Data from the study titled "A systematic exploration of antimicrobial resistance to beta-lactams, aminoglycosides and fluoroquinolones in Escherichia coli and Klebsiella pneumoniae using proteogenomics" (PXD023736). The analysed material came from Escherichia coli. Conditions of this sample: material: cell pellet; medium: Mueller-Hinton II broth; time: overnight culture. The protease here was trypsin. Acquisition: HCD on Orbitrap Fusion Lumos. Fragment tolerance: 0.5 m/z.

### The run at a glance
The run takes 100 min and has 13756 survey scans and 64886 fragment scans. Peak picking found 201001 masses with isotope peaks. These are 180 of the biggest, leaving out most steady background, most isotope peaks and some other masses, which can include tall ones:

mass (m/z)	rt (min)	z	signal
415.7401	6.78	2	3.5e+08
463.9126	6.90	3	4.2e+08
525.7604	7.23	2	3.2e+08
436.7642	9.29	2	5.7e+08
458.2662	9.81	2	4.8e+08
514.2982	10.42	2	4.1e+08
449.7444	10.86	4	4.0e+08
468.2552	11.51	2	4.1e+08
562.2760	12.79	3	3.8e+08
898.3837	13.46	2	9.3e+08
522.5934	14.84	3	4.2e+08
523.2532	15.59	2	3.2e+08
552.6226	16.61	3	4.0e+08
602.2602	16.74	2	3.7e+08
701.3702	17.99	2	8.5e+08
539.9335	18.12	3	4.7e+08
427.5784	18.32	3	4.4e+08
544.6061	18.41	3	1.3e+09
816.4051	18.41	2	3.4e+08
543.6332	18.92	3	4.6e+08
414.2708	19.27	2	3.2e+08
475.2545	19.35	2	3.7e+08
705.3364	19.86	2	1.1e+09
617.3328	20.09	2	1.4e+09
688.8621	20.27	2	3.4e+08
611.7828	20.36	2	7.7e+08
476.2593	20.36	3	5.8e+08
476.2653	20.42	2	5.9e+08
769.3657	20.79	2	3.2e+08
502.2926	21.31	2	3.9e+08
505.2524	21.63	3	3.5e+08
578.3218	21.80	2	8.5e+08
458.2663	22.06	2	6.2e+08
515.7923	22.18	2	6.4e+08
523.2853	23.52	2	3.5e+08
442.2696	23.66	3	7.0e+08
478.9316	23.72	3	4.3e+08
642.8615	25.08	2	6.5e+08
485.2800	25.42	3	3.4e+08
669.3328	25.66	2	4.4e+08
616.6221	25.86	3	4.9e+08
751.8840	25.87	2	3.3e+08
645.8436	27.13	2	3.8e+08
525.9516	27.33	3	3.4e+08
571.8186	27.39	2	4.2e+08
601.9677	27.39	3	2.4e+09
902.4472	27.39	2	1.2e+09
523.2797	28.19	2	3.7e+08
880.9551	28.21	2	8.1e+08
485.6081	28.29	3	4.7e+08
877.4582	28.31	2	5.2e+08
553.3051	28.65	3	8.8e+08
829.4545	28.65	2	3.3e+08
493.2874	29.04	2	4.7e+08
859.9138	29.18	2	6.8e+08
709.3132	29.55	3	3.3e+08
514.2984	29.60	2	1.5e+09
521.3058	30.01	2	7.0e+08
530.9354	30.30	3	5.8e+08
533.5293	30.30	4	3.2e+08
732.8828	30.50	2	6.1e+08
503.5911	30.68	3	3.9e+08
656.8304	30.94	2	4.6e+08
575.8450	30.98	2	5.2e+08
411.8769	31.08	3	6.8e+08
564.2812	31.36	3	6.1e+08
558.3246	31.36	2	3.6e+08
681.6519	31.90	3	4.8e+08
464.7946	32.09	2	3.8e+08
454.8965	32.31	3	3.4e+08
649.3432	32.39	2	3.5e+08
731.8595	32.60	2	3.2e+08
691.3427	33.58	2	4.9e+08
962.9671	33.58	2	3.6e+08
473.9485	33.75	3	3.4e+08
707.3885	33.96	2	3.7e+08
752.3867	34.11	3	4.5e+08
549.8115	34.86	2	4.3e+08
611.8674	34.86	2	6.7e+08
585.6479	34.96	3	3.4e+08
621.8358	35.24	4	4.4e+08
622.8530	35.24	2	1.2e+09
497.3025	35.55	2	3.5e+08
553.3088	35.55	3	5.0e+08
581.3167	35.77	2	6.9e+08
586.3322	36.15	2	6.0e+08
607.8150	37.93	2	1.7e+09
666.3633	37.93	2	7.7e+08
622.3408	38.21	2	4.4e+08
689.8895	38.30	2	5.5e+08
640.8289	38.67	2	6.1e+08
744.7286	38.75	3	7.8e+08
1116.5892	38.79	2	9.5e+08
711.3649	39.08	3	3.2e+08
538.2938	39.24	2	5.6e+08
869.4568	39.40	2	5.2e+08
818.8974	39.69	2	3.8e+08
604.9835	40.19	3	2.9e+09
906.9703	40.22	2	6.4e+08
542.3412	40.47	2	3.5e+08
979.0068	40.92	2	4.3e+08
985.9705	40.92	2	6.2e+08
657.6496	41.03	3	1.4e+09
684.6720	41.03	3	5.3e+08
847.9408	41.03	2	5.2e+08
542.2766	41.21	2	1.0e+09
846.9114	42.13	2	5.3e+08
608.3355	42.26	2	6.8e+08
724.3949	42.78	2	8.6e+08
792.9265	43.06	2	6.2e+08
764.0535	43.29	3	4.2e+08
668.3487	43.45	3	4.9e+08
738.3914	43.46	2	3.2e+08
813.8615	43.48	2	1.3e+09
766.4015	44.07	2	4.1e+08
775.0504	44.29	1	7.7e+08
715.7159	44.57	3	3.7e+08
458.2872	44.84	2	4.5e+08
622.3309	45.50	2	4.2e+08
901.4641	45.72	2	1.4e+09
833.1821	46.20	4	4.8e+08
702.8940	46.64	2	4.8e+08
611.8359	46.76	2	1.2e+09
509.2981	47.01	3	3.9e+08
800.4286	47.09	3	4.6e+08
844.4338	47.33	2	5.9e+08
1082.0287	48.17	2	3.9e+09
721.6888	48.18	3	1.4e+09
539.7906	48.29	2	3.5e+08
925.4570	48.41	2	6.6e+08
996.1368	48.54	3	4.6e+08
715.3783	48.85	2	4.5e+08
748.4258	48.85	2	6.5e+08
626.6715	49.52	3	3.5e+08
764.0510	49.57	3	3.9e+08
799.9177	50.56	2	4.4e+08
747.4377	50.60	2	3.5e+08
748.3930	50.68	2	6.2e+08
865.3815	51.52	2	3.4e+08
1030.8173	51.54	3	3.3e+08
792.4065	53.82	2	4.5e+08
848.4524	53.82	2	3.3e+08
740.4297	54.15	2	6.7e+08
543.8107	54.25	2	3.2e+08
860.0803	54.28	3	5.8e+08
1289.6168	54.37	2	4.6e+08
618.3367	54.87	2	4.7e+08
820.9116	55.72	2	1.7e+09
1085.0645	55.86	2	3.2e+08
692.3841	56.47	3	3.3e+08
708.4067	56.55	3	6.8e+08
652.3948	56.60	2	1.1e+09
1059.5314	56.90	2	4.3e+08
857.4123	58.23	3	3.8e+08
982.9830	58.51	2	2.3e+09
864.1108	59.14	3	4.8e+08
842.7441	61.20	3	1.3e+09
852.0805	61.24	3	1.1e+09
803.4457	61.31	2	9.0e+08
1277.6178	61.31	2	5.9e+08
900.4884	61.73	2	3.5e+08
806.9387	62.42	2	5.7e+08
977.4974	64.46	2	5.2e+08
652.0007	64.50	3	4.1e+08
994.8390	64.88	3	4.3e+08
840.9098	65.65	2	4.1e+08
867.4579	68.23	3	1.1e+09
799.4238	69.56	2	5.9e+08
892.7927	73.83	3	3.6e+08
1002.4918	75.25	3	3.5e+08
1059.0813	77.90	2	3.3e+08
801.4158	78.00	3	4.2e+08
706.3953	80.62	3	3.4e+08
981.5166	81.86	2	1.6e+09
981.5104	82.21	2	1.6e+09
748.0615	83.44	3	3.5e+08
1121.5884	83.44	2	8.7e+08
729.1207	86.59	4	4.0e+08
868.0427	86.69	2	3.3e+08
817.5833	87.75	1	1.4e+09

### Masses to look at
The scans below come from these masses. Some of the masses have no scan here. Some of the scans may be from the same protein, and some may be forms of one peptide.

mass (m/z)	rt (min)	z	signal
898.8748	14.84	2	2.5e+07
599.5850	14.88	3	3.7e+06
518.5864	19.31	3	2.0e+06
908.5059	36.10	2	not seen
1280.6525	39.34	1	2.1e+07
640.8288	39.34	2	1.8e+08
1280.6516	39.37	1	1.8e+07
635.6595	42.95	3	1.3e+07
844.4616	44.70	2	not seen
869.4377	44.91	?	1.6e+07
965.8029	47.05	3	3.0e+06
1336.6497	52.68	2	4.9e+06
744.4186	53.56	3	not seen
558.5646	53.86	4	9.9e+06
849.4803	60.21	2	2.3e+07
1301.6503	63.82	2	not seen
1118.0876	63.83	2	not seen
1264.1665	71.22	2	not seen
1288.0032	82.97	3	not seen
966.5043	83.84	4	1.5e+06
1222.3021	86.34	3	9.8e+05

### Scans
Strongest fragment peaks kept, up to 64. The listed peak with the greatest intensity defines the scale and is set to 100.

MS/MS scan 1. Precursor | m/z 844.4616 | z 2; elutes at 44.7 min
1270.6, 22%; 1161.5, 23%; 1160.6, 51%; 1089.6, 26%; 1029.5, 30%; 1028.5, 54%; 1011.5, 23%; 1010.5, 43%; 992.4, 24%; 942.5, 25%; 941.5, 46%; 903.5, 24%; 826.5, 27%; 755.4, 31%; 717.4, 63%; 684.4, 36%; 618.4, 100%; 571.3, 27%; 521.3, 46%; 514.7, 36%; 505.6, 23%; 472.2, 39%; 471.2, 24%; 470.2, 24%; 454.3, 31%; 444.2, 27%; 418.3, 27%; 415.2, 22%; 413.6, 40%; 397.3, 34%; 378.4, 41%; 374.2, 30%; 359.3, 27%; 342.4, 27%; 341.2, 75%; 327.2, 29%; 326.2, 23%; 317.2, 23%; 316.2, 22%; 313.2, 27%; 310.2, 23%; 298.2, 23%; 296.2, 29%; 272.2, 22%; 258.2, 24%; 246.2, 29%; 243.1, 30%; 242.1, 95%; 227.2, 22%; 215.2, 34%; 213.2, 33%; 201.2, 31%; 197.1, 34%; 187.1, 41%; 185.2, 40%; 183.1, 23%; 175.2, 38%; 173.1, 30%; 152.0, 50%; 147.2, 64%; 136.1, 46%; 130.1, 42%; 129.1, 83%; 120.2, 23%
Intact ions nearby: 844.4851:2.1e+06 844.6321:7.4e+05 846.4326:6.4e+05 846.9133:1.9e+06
Assignments: y1+ +K (147.2), y5+ (521.3), y7+ +PV (717.4), y10+ +STS (992.4), b2+ +GA (129.1), b3+ +L (242.1), b4+ +V (341.2), b5+ +I (454.3), y2-H2O+ (258.2), y3-H2O+ (359.3), y9-H2O++ (444.2), a4+ (313.2)
Match: GALVILESTSPVGSTEK [very high]
Protein: UDP-N-acetyl-D-mannosamine dehydrogenase (wecC, P67066)

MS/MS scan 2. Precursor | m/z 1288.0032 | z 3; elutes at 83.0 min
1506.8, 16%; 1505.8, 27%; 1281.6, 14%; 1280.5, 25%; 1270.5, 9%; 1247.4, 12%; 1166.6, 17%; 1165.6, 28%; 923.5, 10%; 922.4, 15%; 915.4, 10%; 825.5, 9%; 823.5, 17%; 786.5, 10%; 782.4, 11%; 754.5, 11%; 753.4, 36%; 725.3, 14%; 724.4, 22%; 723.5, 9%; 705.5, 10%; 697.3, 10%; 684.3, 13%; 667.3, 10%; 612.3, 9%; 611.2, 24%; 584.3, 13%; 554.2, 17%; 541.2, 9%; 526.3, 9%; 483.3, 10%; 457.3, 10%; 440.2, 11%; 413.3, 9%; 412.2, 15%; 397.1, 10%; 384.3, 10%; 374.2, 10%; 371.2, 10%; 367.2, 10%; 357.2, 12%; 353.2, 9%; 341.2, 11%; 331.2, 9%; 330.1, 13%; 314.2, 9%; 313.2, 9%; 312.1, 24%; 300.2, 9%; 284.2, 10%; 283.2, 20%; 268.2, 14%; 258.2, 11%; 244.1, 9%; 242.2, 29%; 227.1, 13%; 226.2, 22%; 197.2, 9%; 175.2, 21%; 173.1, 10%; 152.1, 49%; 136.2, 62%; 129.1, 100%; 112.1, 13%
Assignments: y1+ +R (175.2), y4+ +YTD (554.2), y5+ +G (611.2), y6+ +L (724.4), y7+ +V (823.5), y7++ (412.2), y8+ +V (922.4), y11+ +GSV (1165.6), y12+ +D (1280.5), y14+ +PK (1505.8), y14++ (753.4), y23++ (1270.5), b2+ +AT (173.1), b7+ (697.3), b8+ +Q (825.5), b3-H2O+ (268.2), a3+ (258.2), imm(Y) (136.2), y5+ 13C (612.3), y8+ 13C (923.5), y11+ 13C (1166.6), y12+ 13C (1281.6), y14+ 13C (1506.8)
Match: ATLKPEGQAALDQLYSQLSNLDPKDGSVVVLGYTDR [high]
Protein: Outer membrane protein A (ompA, P0A911)

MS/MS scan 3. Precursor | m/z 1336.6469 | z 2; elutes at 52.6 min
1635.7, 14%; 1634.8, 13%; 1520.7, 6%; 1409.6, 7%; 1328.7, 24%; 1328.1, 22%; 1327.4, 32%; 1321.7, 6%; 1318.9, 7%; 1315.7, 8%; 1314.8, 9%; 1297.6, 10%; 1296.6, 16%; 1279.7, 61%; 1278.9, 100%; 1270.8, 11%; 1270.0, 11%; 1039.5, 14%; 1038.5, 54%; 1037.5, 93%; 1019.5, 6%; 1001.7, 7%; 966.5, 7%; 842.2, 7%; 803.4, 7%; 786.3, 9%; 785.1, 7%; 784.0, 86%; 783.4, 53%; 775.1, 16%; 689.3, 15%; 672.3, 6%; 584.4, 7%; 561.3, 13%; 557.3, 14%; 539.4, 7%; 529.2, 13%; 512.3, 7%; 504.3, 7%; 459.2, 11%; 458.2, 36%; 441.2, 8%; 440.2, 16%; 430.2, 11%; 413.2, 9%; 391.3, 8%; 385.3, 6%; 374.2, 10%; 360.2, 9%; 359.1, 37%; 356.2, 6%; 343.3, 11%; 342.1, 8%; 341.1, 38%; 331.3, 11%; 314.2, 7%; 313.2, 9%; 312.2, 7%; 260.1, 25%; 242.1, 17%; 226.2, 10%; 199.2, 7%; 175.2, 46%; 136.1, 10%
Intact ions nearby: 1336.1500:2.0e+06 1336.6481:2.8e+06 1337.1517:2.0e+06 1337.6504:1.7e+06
Assignments: y1+ +R (175.2), y3+ +SE (391.3), y4+ +L (504.3), y5+ +G (561.3), y6+ +Q (689.3), y7+ +N (803.4), y8+ +Y (966.5), y9+ +A (1037.5), y12+ +GSD (1296.6), y13+ +I (1409.6), y14++ +R (783.4), y18++ (1001.7), y24++ (1278.9), b3+ +DGS (260.1), b4+ +V (359.1), b5+ +V (458.2), b6+ +V (557.3), b16+ (1634.8), y3-NH3+ (374.2), y6-NH3+ (672.3), y7-NH3+ (786.3), y9-H2O+ (1019.5), b3-H2O+ (242.1), b4-H2O+ (341.1), b5-H2O+ (440.2), b6-H2O+ (539.4), a4+ (331.3), a5+ (430.2), a6+ (529.2), precursor-H2O++ (1327.4), precursor-NH3++ (1328.1), imm(Y) (136.1), b4+ 13C (360.2), b5+ 13C (459.2), y9+ 13C (1038.5), y12+ 13C (1297.6), b16+ 13C (1635.7)
Match: DGSVVVLGYTDRIGSDAYNQGLSER via the M+1 peak [high]
Protein: Outer membrane protein A (ompA, P0A911)

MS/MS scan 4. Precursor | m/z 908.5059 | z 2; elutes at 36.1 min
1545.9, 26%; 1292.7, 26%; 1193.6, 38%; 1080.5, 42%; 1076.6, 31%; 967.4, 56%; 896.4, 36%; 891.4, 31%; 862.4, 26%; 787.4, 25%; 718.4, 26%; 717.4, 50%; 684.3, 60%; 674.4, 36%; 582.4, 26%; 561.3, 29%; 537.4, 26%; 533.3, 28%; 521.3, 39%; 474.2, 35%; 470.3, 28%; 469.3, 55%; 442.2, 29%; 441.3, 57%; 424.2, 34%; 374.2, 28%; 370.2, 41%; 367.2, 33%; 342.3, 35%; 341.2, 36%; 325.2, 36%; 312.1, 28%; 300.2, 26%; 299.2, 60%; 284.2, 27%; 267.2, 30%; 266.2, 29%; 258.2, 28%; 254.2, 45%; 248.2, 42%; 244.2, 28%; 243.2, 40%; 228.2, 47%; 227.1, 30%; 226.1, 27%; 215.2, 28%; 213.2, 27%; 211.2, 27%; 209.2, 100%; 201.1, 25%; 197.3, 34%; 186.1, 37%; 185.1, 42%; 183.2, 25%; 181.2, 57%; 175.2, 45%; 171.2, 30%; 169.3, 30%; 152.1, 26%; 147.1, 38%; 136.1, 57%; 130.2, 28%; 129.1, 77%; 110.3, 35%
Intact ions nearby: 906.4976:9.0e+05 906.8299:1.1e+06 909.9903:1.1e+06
Relative to scan 1, the neutral mass is about 128.09 Da heavier. Recurring here: scan 1's y1+, y5+ and y7+. Moved by the same mass: that scan's b3+ to 370.2 (b4+ here), b4+ to 469.3 (b5+ here), b5+ to 582.4 (b6+ here).
Assignments: y1+ +K (147.1), y5+ (521.3), y7+ +PV (717.4), y11++ (561.3), y13++ +IL (674.4), b4+ (370.2), b5+ +V (469.3), b6+ +I (582.4), y1-H2O+ (129.1), y2-H2O+ (258.2), y8-NH3+ (787.4), a5+ (441.3), y7+ 13C (718.4)
Match: KGALVILESTSPVGSTEK [high]
Protein: UDP-N-acetyl-D-mannosamine dehydrogenase (wecC, P67066)

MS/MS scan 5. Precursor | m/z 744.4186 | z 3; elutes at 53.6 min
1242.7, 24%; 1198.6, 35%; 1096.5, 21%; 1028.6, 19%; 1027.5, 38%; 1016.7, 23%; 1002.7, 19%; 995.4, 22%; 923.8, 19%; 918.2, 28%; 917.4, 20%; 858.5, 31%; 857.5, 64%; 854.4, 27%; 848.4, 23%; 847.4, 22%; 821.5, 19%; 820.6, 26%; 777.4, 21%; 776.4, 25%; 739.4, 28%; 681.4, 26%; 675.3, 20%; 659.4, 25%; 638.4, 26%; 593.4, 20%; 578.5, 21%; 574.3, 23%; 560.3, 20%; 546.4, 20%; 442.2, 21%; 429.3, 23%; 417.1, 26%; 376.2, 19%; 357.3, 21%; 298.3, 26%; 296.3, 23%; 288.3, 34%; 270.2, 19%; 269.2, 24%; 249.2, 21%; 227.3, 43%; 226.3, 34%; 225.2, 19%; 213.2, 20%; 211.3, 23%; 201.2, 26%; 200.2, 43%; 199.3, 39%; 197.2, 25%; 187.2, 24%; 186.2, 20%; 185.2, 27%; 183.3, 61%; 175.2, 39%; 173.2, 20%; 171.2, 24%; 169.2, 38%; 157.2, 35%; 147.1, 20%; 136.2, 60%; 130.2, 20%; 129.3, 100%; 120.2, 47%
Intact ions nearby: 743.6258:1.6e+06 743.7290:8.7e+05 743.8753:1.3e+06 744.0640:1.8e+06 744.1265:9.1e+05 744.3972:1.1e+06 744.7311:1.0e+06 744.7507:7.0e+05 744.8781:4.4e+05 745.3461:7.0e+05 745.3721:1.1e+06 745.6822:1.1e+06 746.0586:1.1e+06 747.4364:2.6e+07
Assignments: y1+ +R (175.2), y5+ (574.3), y8+ +PAD (857.5), y10+ +GI (1027.5), y11++ +K (578.5), y12+ +S (1242.7), y17++ (923.8), y19++ +SV (1016.7), b2+ +AQ (200.2), y1-H2O+ (157.2), b3-H2O+ (269.2), b16-H2O++ (820.6), a8+ (848.4), y4-NH3+ or y8++ (429.3), imm(Y) (136.2), y8+ 13C (858.5), y10+ 13C (1028.6)
Match: AQSVVDYLISKGIPADKISAR [high]
Protein: Outer membrane protein A (ompA, P0A911)

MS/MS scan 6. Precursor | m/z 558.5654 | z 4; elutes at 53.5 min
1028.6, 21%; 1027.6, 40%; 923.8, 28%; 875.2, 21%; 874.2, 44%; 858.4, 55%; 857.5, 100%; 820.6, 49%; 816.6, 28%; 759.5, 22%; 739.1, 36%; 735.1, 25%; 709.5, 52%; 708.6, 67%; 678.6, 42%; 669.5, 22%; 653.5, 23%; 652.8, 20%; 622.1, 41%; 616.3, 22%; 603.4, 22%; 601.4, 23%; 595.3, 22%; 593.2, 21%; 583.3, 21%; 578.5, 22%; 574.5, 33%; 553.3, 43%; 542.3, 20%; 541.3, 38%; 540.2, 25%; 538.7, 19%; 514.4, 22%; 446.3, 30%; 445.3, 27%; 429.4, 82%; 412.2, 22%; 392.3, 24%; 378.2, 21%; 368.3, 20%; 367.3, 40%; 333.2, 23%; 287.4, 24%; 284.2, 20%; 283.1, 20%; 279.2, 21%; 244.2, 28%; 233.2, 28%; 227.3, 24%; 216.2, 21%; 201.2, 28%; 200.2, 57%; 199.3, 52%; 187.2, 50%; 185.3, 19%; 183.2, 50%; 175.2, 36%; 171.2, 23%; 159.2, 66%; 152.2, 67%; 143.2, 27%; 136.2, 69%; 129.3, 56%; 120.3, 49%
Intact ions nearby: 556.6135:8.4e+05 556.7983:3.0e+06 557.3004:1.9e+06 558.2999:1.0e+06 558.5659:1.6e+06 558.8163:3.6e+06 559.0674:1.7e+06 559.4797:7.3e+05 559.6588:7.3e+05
Same neutral mass as scan 5, in a different charge state and at about the same time. Shared peaks include that scan's b2+, y1+, y5+, y8+, y10+, y11++ and y17++.
Assignments: y1+ +R (175.2), y3+ +SA (333.2), y4+ +I (446.3), y5+ +K (574.5), y8+ +PAD (857.5), y8++ (429.4), y10+ +GI (1027.6), y10++ (514.4), y11++ +K (578.5), y12++ +S (622.1), y13++ +I (678.6), y14++ +L (735.1), y15++ +Y (816.6), y16++ +D (874.2), y17++ +V (923.8), y17+++ (616.3), b2+ +AQ (200.2), y13-H2O++ (669.5), b2-NH3+ (183.2), y16+++ or b6-NH3+ (583.3), imm(Y) (136.2), y8+ 13C (858.4), y10+ 13C (1028.6)
Match: AQSVVDYLISKGIPADKISAR [very high]
Protein: Outer membrane protein A (ompA, P0A911)

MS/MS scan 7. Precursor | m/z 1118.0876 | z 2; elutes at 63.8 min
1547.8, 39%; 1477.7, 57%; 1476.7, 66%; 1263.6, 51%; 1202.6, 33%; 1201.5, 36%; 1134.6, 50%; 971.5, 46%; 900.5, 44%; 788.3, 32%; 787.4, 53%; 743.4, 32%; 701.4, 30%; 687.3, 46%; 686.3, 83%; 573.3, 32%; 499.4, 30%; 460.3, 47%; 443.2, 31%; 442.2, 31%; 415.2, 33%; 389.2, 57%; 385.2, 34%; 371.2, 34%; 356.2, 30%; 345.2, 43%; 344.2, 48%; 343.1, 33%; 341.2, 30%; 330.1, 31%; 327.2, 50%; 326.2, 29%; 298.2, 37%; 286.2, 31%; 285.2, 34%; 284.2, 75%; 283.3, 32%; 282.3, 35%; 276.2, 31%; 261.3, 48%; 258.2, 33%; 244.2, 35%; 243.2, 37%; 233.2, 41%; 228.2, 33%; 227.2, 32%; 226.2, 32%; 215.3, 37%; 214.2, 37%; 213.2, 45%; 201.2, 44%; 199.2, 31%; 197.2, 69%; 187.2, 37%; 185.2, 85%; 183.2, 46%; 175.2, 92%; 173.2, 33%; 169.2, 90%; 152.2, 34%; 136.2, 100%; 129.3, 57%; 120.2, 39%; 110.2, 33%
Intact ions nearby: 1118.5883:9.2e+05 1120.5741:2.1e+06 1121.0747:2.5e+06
Assignments: y1+ +R (175.2), y2+ +T (276.2), y4+ +IA (460.3), y6+ +PE (686.3), y7+ +T (787.4), y8+ +I (900.5), y9+ +A (971.5), y10+ +Y (1134.6), y11+ +E (1263.6), y14+ +GGV (1476.7), y15+ +A (1547.8), b3+ +TGV (258.2), b5+ +SP (442.2), y13-H2O++ (701.4), imm(F) (120.2), imm(Y) (136.2), y6+ 13C (687.3), y7+ 13C (788.3), y14+ 13C (1477.7)
Match: TGVSPVFAGGVEYAITPEIATR [very high]
Protein: Outer membrane protein A (ompA, P0A911)

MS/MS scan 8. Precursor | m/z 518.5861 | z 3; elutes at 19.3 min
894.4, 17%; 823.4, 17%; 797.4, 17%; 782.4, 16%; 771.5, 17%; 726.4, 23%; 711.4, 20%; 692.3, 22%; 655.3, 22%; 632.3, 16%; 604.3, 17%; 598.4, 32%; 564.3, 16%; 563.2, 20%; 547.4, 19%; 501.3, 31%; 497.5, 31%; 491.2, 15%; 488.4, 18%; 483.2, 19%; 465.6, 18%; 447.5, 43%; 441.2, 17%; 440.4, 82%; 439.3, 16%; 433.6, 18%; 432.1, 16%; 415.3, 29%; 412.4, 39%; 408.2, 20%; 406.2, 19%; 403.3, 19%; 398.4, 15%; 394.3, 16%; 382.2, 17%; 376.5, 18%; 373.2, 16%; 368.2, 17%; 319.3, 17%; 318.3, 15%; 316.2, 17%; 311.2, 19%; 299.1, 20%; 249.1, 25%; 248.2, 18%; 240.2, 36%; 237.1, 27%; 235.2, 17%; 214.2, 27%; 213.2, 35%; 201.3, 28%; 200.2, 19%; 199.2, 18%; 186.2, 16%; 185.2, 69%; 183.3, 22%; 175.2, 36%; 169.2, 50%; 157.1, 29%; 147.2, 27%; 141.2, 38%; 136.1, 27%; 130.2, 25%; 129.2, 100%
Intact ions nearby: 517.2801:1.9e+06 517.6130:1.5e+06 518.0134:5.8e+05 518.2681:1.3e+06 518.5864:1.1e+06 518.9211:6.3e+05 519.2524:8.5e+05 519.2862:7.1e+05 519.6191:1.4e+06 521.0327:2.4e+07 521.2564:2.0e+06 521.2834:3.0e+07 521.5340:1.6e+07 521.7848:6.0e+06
Assignments: y1+ +R (175.2), y7++ (447.5), y8++ +T (497.5), y9++ +V (547.4), b2+ +TM(ox) (249.1), y1-H2O+ (157.1)
Match: TM(ox)VIVTHEM(ox)SFAR [high]
Protein: L-cystine transport system ATP-binding protein TcyN (tcyN, P37774)

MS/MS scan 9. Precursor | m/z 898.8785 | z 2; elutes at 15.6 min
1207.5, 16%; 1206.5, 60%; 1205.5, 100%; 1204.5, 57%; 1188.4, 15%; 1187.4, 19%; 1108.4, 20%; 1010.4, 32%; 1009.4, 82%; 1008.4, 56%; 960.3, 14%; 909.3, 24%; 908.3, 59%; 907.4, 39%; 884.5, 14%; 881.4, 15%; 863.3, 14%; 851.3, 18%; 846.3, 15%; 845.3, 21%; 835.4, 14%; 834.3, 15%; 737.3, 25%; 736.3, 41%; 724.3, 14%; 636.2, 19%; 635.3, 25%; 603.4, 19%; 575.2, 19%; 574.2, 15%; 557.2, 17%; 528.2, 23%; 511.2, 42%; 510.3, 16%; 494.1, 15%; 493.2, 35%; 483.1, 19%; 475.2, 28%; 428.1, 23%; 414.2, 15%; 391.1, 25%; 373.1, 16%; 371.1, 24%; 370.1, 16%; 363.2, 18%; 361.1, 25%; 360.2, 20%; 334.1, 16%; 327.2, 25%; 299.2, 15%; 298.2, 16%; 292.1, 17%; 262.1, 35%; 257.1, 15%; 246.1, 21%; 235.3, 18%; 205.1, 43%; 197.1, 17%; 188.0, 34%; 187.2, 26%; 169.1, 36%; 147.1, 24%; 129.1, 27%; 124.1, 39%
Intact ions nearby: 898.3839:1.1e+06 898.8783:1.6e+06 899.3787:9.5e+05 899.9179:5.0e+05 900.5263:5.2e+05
Assignments: y1+ +K (147.1), y2+ +V (246.1), y3+ +N (360.2), y4+ +D (475.2), y5+ +C(cam) (635.3), y6+ +T (736.3), y7+ +N(deam) (851.3), y8+ +G (908.3), y9+ +T (1009.4), y10+ +V (1108.4), y11+ +P (1205.5), y11++ (603.4), b2+ +GM(ox) (205.1), b3+ +G (262.1), b4+ +E (391.1), y1-H2O+ (129.1), y7-NH3+ (834.3), b4-H2O+ (373.1), b6-H2O+ (574.2), b6-NH3+ (575.2), a4+ (363.2), y6+ 13C (737.3), y8+ 13C (909.3), y9+ 13C (1010.4), y11+ 13C (1206.5)
Match: GM(ox)GESNPVTGN(deam)TC(cam)DNVK [high]; else GM(ox)GESNPVTGNTC(cam)DN(deam)VK [very low]
The peaks do not settle the modification site.
Protein: Outer membrane protein A (ompA, P0A911)

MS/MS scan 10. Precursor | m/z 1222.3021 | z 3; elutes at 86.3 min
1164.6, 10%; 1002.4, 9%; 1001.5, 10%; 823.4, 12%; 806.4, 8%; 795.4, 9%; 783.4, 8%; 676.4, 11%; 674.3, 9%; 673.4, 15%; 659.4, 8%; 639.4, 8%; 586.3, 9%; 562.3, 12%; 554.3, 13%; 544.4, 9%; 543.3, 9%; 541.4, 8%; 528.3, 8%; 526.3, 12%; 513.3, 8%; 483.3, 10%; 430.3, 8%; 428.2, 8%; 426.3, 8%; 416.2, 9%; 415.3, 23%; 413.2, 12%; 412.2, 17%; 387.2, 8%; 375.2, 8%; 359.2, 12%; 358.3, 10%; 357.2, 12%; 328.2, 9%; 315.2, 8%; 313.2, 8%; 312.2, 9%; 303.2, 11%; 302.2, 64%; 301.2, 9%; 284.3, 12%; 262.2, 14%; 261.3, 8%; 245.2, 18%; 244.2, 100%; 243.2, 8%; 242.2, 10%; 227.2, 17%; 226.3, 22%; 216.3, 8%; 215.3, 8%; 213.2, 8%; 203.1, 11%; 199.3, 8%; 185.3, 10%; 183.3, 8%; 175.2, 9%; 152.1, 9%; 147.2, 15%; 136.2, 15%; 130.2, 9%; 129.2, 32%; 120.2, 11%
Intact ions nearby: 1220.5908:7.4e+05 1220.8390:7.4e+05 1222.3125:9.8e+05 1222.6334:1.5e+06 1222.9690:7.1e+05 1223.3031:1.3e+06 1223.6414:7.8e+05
Assignments: y1+ +K (147.2), y2+ +P (244.2), y3+ +D (359.2), y5+ +NL (586.3), y6+ +S (673.4), y9+ +SQL (1001.5), y10+ +Y (1164.6), y11++ +L (639.4), b2+ +SD (203.1), b3+ +V (302.2), b4+ +L (415.3), b5+ +F (562.3), b6+ +N (676.4), b7+ +F (823.4), y1-H2O+ (129.2), b3-H2O+ (284.3), b6-NH3+ (659.4), b7-NH3+ (806.4), a2+ (175.2), a4+ (387.2), imm(F) (120.2), imm(Y) (136.2), y6+ 13C (674.3)
Match: SDVLFNFNKATLKPEGQAALDQLYSQLSNLDPK [high]
Protein: Outer membrane protein A (ompA, P0A911)

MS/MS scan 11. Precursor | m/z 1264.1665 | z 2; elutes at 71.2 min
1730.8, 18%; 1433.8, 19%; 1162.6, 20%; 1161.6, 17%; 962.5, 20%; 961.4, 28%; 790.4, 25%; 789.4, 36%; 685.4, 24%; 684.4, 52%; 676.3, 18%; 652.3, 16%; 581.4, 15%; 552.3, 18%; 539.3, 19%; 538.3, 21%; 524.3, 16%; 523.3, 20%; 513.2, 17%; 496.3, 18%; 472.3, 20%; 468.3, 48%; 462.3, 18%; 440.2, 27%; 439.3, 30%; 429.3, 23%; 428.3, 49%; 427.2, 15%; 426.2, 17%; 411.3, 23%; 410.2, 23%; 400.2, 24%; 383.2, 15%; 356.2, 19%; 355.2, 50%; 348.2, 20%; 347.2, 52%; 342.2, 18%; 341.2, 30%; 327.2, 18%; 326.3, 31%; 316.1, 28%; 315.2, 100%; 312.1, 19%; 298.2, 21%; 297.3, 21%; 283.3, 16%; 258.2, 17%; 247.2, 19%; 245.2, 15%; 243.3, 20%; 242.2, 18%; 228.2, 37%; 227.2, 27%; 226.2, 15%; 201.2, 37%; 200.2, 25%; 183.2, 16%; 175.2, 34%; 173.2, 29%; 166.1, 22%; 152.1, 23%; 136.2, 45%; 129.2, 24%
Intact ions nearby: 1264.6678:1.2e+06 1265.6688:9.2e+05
Assignments: y1+ +R (175.2), y3+ +TA (347.2), y4+ +D (462.3), y6+ +TI (676.3), y7+ +I (789.4), y9+ +GD (961.4), y11+ +TV (1161.6), b2+ +SI (201.2), b3+ +N (315.2), b4+ +L (428.3), y2-H2O+ (228.2), b2-H2O+ (183.2), b3-H2O+ (297.3), b4-H2O+ (410.2), b5-H2O+ (523.3), b6-H2O+ (652.3), a2+ (173.2), a4+ (400.2), y9+ 13C (962.5)
Match: SINLLEQPEAGTITVGDITIDTAR [high]
Protein: L-cystine transport system ATP-binding protein TcyN (tcyN, P37774)

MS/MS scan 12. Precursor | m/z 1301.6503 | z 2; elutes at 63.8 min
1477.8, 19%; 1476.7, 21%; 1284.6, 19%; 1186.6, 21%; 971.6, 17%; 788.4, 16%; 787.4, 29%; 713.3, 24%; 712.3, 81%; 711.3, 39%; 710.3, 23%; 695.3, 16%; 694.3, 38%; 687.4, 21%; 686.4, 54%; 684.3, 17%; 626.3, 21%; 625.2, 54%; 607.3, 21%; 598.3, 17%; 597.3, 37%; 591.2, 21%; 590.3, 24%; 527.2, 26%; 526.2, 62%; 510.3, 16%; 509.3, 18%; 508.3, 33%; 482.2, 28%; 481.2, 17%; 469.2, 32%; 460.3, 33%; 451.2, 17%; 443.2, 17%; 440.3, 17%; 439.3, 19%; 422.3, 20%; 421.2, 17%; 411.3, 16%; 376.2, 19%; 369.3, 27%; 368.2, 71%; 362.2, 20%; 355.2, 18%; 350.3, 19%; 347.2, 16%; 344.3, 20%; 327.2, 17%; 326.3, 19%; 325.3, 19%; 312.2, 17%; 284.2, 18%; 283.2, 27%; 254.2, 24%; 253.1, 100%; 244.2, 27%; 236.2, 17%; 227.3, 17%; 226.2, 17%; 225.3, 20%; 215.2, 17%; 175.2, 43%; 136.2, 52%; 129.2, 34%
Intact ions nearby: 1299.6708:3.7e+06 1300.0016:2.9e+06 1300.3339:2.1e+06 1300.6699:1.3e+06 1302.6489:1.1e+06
Against scan 7, the neutral mass is about 367.13 Da heavier. Recurring here: that scan's y1+, y4+, y6+, y7+, y9+ and y14+. Shifted by that mass: that scan's b3+ to 625.2 (b6+ here).
Assignments: y1+ +R (175.2), y3+ +AT (347.2), y4+ +I (460.3), y6+ +PE (686.4), y7+ +T (787.4), y9+ +AI (971.6), y13++ (710.3), y14+ +G (1476.7), b2+ +N(deam)H (253.1), b3+ +D (368.2), b4+ +T (469.2), b5+ +G (526.2), b6+ +V (625.2), b7+ +S (712.3), y4-NH3+ (443.2), b2-NH3+ (236.2), b3-H2O+ (350.3), b4-H2O+ (451.2), b5-H2O+ (508.3), b6-H2O+ (607.3), b7-H2O+ (694.3), a6+ (597.3), a7+ (684.3), imm(Y) (136.2), b5+ 13C (527.2), b6+ 13C (626.3), y6+ 13C (687.4), b7+ 13C (713.3), y7+ 13C (788.4), y14+ 13C (1477.8)
Match: N(deam)HDTGVSPVFAGGVEYAITPEIATR [very high]
Protein: Outer membrane protein A (ompA, P0A911)

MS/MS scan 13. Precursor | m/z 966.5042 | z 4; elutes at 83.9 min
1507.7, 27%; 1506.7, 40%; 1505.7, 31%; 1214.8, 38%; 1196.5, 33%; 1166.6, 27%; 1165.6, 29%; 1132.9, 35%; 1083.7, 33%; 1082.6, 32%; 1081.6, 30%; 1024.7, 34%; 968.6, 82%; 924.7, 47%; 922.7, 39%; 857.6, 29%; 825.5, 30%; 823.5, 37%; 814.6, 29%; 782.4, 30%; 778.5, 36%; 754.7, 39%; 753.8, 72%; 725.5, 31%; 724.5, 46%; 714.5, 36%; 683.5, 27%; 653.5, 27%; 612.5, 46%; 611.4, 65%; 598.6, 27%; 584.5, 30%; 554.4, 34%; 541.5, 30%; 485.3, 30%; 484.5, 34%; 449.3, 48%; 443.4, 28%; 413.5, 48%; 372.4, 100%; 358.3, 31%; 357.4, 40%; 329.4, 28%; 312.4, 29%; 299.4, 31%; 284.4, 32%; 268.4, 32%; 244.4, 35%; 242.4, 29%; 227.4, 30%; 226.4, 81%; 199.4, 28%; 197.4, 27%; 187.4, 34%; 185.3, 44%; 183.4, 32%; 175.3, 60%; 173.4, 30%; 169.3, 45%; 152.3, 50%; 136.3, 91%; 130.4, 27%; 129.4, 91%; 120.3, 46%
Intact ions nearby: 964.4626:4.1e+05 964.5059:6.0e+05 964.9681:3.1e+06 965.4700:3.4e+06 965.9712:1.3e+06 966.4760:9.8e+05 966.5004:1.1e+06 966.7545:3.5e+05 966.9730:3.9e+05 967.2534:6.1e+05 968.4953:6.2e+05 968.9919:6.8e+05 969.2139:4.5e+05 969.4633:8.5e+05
Against scan 2, the neutral mass is about 1.00 Da heavier. The peaks in common include scan 2's b2+, y1+, y4+, y5+, y6+, y7+, y8+ and y11+.
Assignments: y1+ +R (175.3), y4+ +YTD (554.4), y5+ +G (611.4), y6+ +L (724.5), y7+ +V (823.5), y8+ +V (922.7), y11+ +GSV (1165.6), y17++ (924.7), y19++ +LS (1024.7), y19+++ (683.5), b2+ +AT (173.4), b9++ (449.3), b10+ +A (968.6), b11+ +L (1081.6), b11++ (541.5), imm(Y) (136.3)
Match: ATLKPEGQ(deam)AALDQLYSQLSNLDPKDGSVVVLGYTDR [low]; else ATLKPEGQAALDQLYSQLSNLDPKDGSVVVLGYTDR via the M+1 peak [very low]; else ATLKPEGQAALDQLYSQLSN(deam)LDPKDGSVVVLGYTDR [very low]
Protein: Outer membrane protein A (ompA, P0A911), if the peptide is right

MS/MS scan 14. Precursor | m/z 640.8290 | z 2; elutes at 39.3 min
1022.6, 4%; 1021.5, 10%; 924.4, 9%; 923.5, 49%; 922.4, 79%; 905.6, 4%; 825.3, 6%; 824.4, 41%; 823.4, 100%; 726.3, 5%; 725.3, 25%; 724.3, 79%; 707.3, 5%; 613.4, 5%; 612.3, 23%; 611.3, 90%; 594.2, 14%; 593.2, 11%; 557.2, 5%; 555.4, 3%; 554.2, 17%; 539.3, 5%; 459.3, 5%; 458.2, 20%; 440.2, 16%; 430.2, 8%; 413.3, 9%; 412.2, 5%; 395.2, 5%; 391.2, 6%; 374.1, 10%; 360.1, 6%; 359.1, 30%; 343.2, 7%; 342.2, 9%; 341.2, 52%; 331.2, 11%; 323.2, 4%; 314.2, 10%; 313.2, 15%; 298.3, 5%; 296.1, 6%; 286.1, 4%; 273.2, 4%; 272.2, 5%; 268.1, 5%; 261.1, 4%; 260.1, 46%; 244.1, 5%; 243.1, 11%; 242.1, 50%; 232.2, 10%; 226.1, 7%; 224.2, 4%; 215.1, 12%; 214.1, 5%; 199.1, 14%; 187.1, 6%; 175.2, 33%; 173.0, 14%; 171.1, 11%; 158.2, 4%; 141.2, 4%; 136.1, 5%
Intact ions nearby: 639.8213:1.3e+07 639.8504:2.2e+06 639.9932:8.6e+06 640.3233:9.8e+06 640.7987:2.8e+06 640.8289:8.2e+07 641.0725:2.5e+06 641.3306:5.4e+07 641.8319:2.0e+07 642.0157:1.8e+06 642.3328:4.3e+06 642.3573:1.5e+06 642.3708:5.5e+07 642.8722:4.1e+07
Relative to scan 2, this peptide measures about 2581.34 Da lighter. Shared peaks include that scan's y1+, y4+, y5+, y6+, y7+, y7++ and y8+.
Assignments: y1+ +R (175.2), y3+ +TD (391.2), y4+ +Y (554.2), y5+ +G (611.3), y6+ +L (724.3), y7+ +V (823.4), y7++ (412.2), y8+ +V (922.4), y9+ +V (1021.5), b2+ +DG (173.0), b3+ +S (260.1), b4+ +V (359.1), b5+ +V (458.2), b6+ +V (557.2), y1-NH3+ (158.2), y2-H2O+ (272.2), y3-NH3+ (374.1), y5-H2O+ (593.2), y5-NH3+ (594.2), y6-NH3+ (707.3), b3-H2O+ (242.1), b4-H2O+ (341.2), b5-H2O+ (440.2), b6-H2O+ (539.3), a3+ (232.2), a4+ (331.2), a5+ (430.2), imm(Y) (136.1), b4+ 13C (360.1), b5+ 13C (459.3), y4+ 13C (555.4), y5+ 13C (612.3), y6+ 13C (725.3), y7+ 13C (824.4), y8+ 13C (923.5), y9+ 13C (1022.6)
Match: DGSVVVLGYTDR [very high]
Protein: Outer membrane protein A (ompA, P0A911)

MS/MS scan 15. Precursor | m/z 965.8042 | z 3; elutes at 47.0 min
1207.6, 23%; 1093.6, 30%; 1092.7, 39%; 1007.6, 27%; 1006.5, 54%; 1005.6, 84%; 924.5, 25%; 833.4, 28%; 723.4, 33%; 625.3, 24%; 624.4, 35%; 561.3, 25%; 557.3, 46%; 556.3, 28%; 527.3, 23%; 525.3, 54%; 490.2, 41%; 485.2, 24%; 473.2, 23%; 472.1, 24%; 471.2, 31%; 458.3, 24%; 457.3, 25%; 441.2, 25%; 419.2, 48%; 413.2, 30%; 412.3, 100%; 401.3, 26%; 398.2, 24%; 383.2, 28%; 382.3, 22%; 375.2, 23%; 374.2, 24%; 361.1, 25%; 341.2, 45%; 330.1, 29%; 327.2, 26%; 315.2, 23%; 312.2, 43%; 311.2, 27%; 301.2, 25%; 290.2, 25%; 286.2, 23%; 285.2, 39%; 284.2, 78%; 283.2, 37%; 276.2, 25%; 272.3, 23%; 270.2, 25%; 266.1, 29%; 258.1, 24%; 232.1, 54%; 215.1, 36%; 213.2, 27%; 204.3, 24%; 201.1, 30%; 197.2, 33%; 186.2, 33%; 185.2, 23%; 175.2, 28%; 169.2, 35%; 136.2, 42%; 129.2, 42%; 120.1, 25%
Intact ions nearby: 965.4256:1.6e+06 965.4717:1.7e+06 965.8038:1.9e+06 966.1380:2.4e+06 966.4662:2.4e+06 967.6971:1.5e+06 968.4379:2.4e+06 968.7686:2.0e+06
Assignments: no ion series assigned
Match: unassigned

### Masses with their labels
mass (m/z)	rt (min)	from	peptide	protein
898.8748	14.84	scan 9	GM(ox)GESNPVTGN(deam)TC(cam)DNVK (site uncertain)	ompA
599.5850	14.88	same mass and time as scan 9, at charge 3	GM(ox)GESNPVTGN(deam)TC(cam)DNVK (site uncertain)	ompA
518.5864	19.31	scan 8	TM(ox)VIVTHEM(ox)SFAR	tcyN
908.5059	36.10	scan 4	KGALVILESTSPVGSTEK	wecC
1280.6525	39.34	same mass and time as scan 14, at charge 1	DGSVVVLGYTDR	ompA
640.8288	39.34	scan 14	DGSVVVLGYTDR	ompA
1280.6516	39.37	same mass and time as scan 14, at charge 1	DGSVVVLGYTDR	ompA
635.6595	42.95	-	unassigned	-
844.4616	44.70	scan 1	GALVILESTSPVGSTEK	wecC
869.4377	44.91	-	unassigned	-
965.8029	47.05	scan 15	unassigned	-
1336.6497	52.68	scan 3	DGSVVVLGYTDRIGSDAYNQGLSER via the M+1 peak	ompA
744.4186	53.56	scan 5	AQSVVDYLISKGIPADKISAR	ompA
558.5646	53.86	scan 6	AQSVVDYLISKGIPADKISAR	ompA
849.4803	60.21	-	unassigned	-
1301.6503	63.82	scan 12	N(deam)HDTGVSPVFAGGVEYAITPEIATR	ompA
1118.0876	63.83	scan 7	TGVSPVFAGGVEYAITPEIATR	ompA
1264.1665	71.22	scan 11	SINLLEQPEAGTITVGDITIDTAR	tcyN
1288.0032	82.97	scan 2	ATLKPEGQAALDQLYSQLSNLDPKDGSVVVLGYTDR	ompA
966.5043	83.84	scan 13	ATLKPEGQ(deam)AALDQLYSQLSNLDPKDGSVVVLGYTDR (uncertain)	ompA, if the peptide is right
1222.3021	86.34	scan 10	SDVLFNFNKATLKPEGQAALDQLYSQLSNLDPK	ompA

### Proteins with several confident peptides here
- Scans 1 and 4: 2 peptides of UDP-N-acetyl-D-mannosamine dehydrogenase (wecC, P67066). These scans cover residues 111-128 of its 420 residues.
- Scans 2, 3, 5, 6, 7, 9, 10, 12 and 14: 8 peptides of Outer membrane protein A (ompA, P0A911). These scans cover residues 135-159, 219-276 and 278-315 of its 346 residues. Scan 13 may belong here too.
- Scans 8 and 11: 2 peptides of L-cystine transport system ATP-binding protein TcyN (tcyN, P37774). These scans cover residues 48-71 and 196-208 of its 250 residues.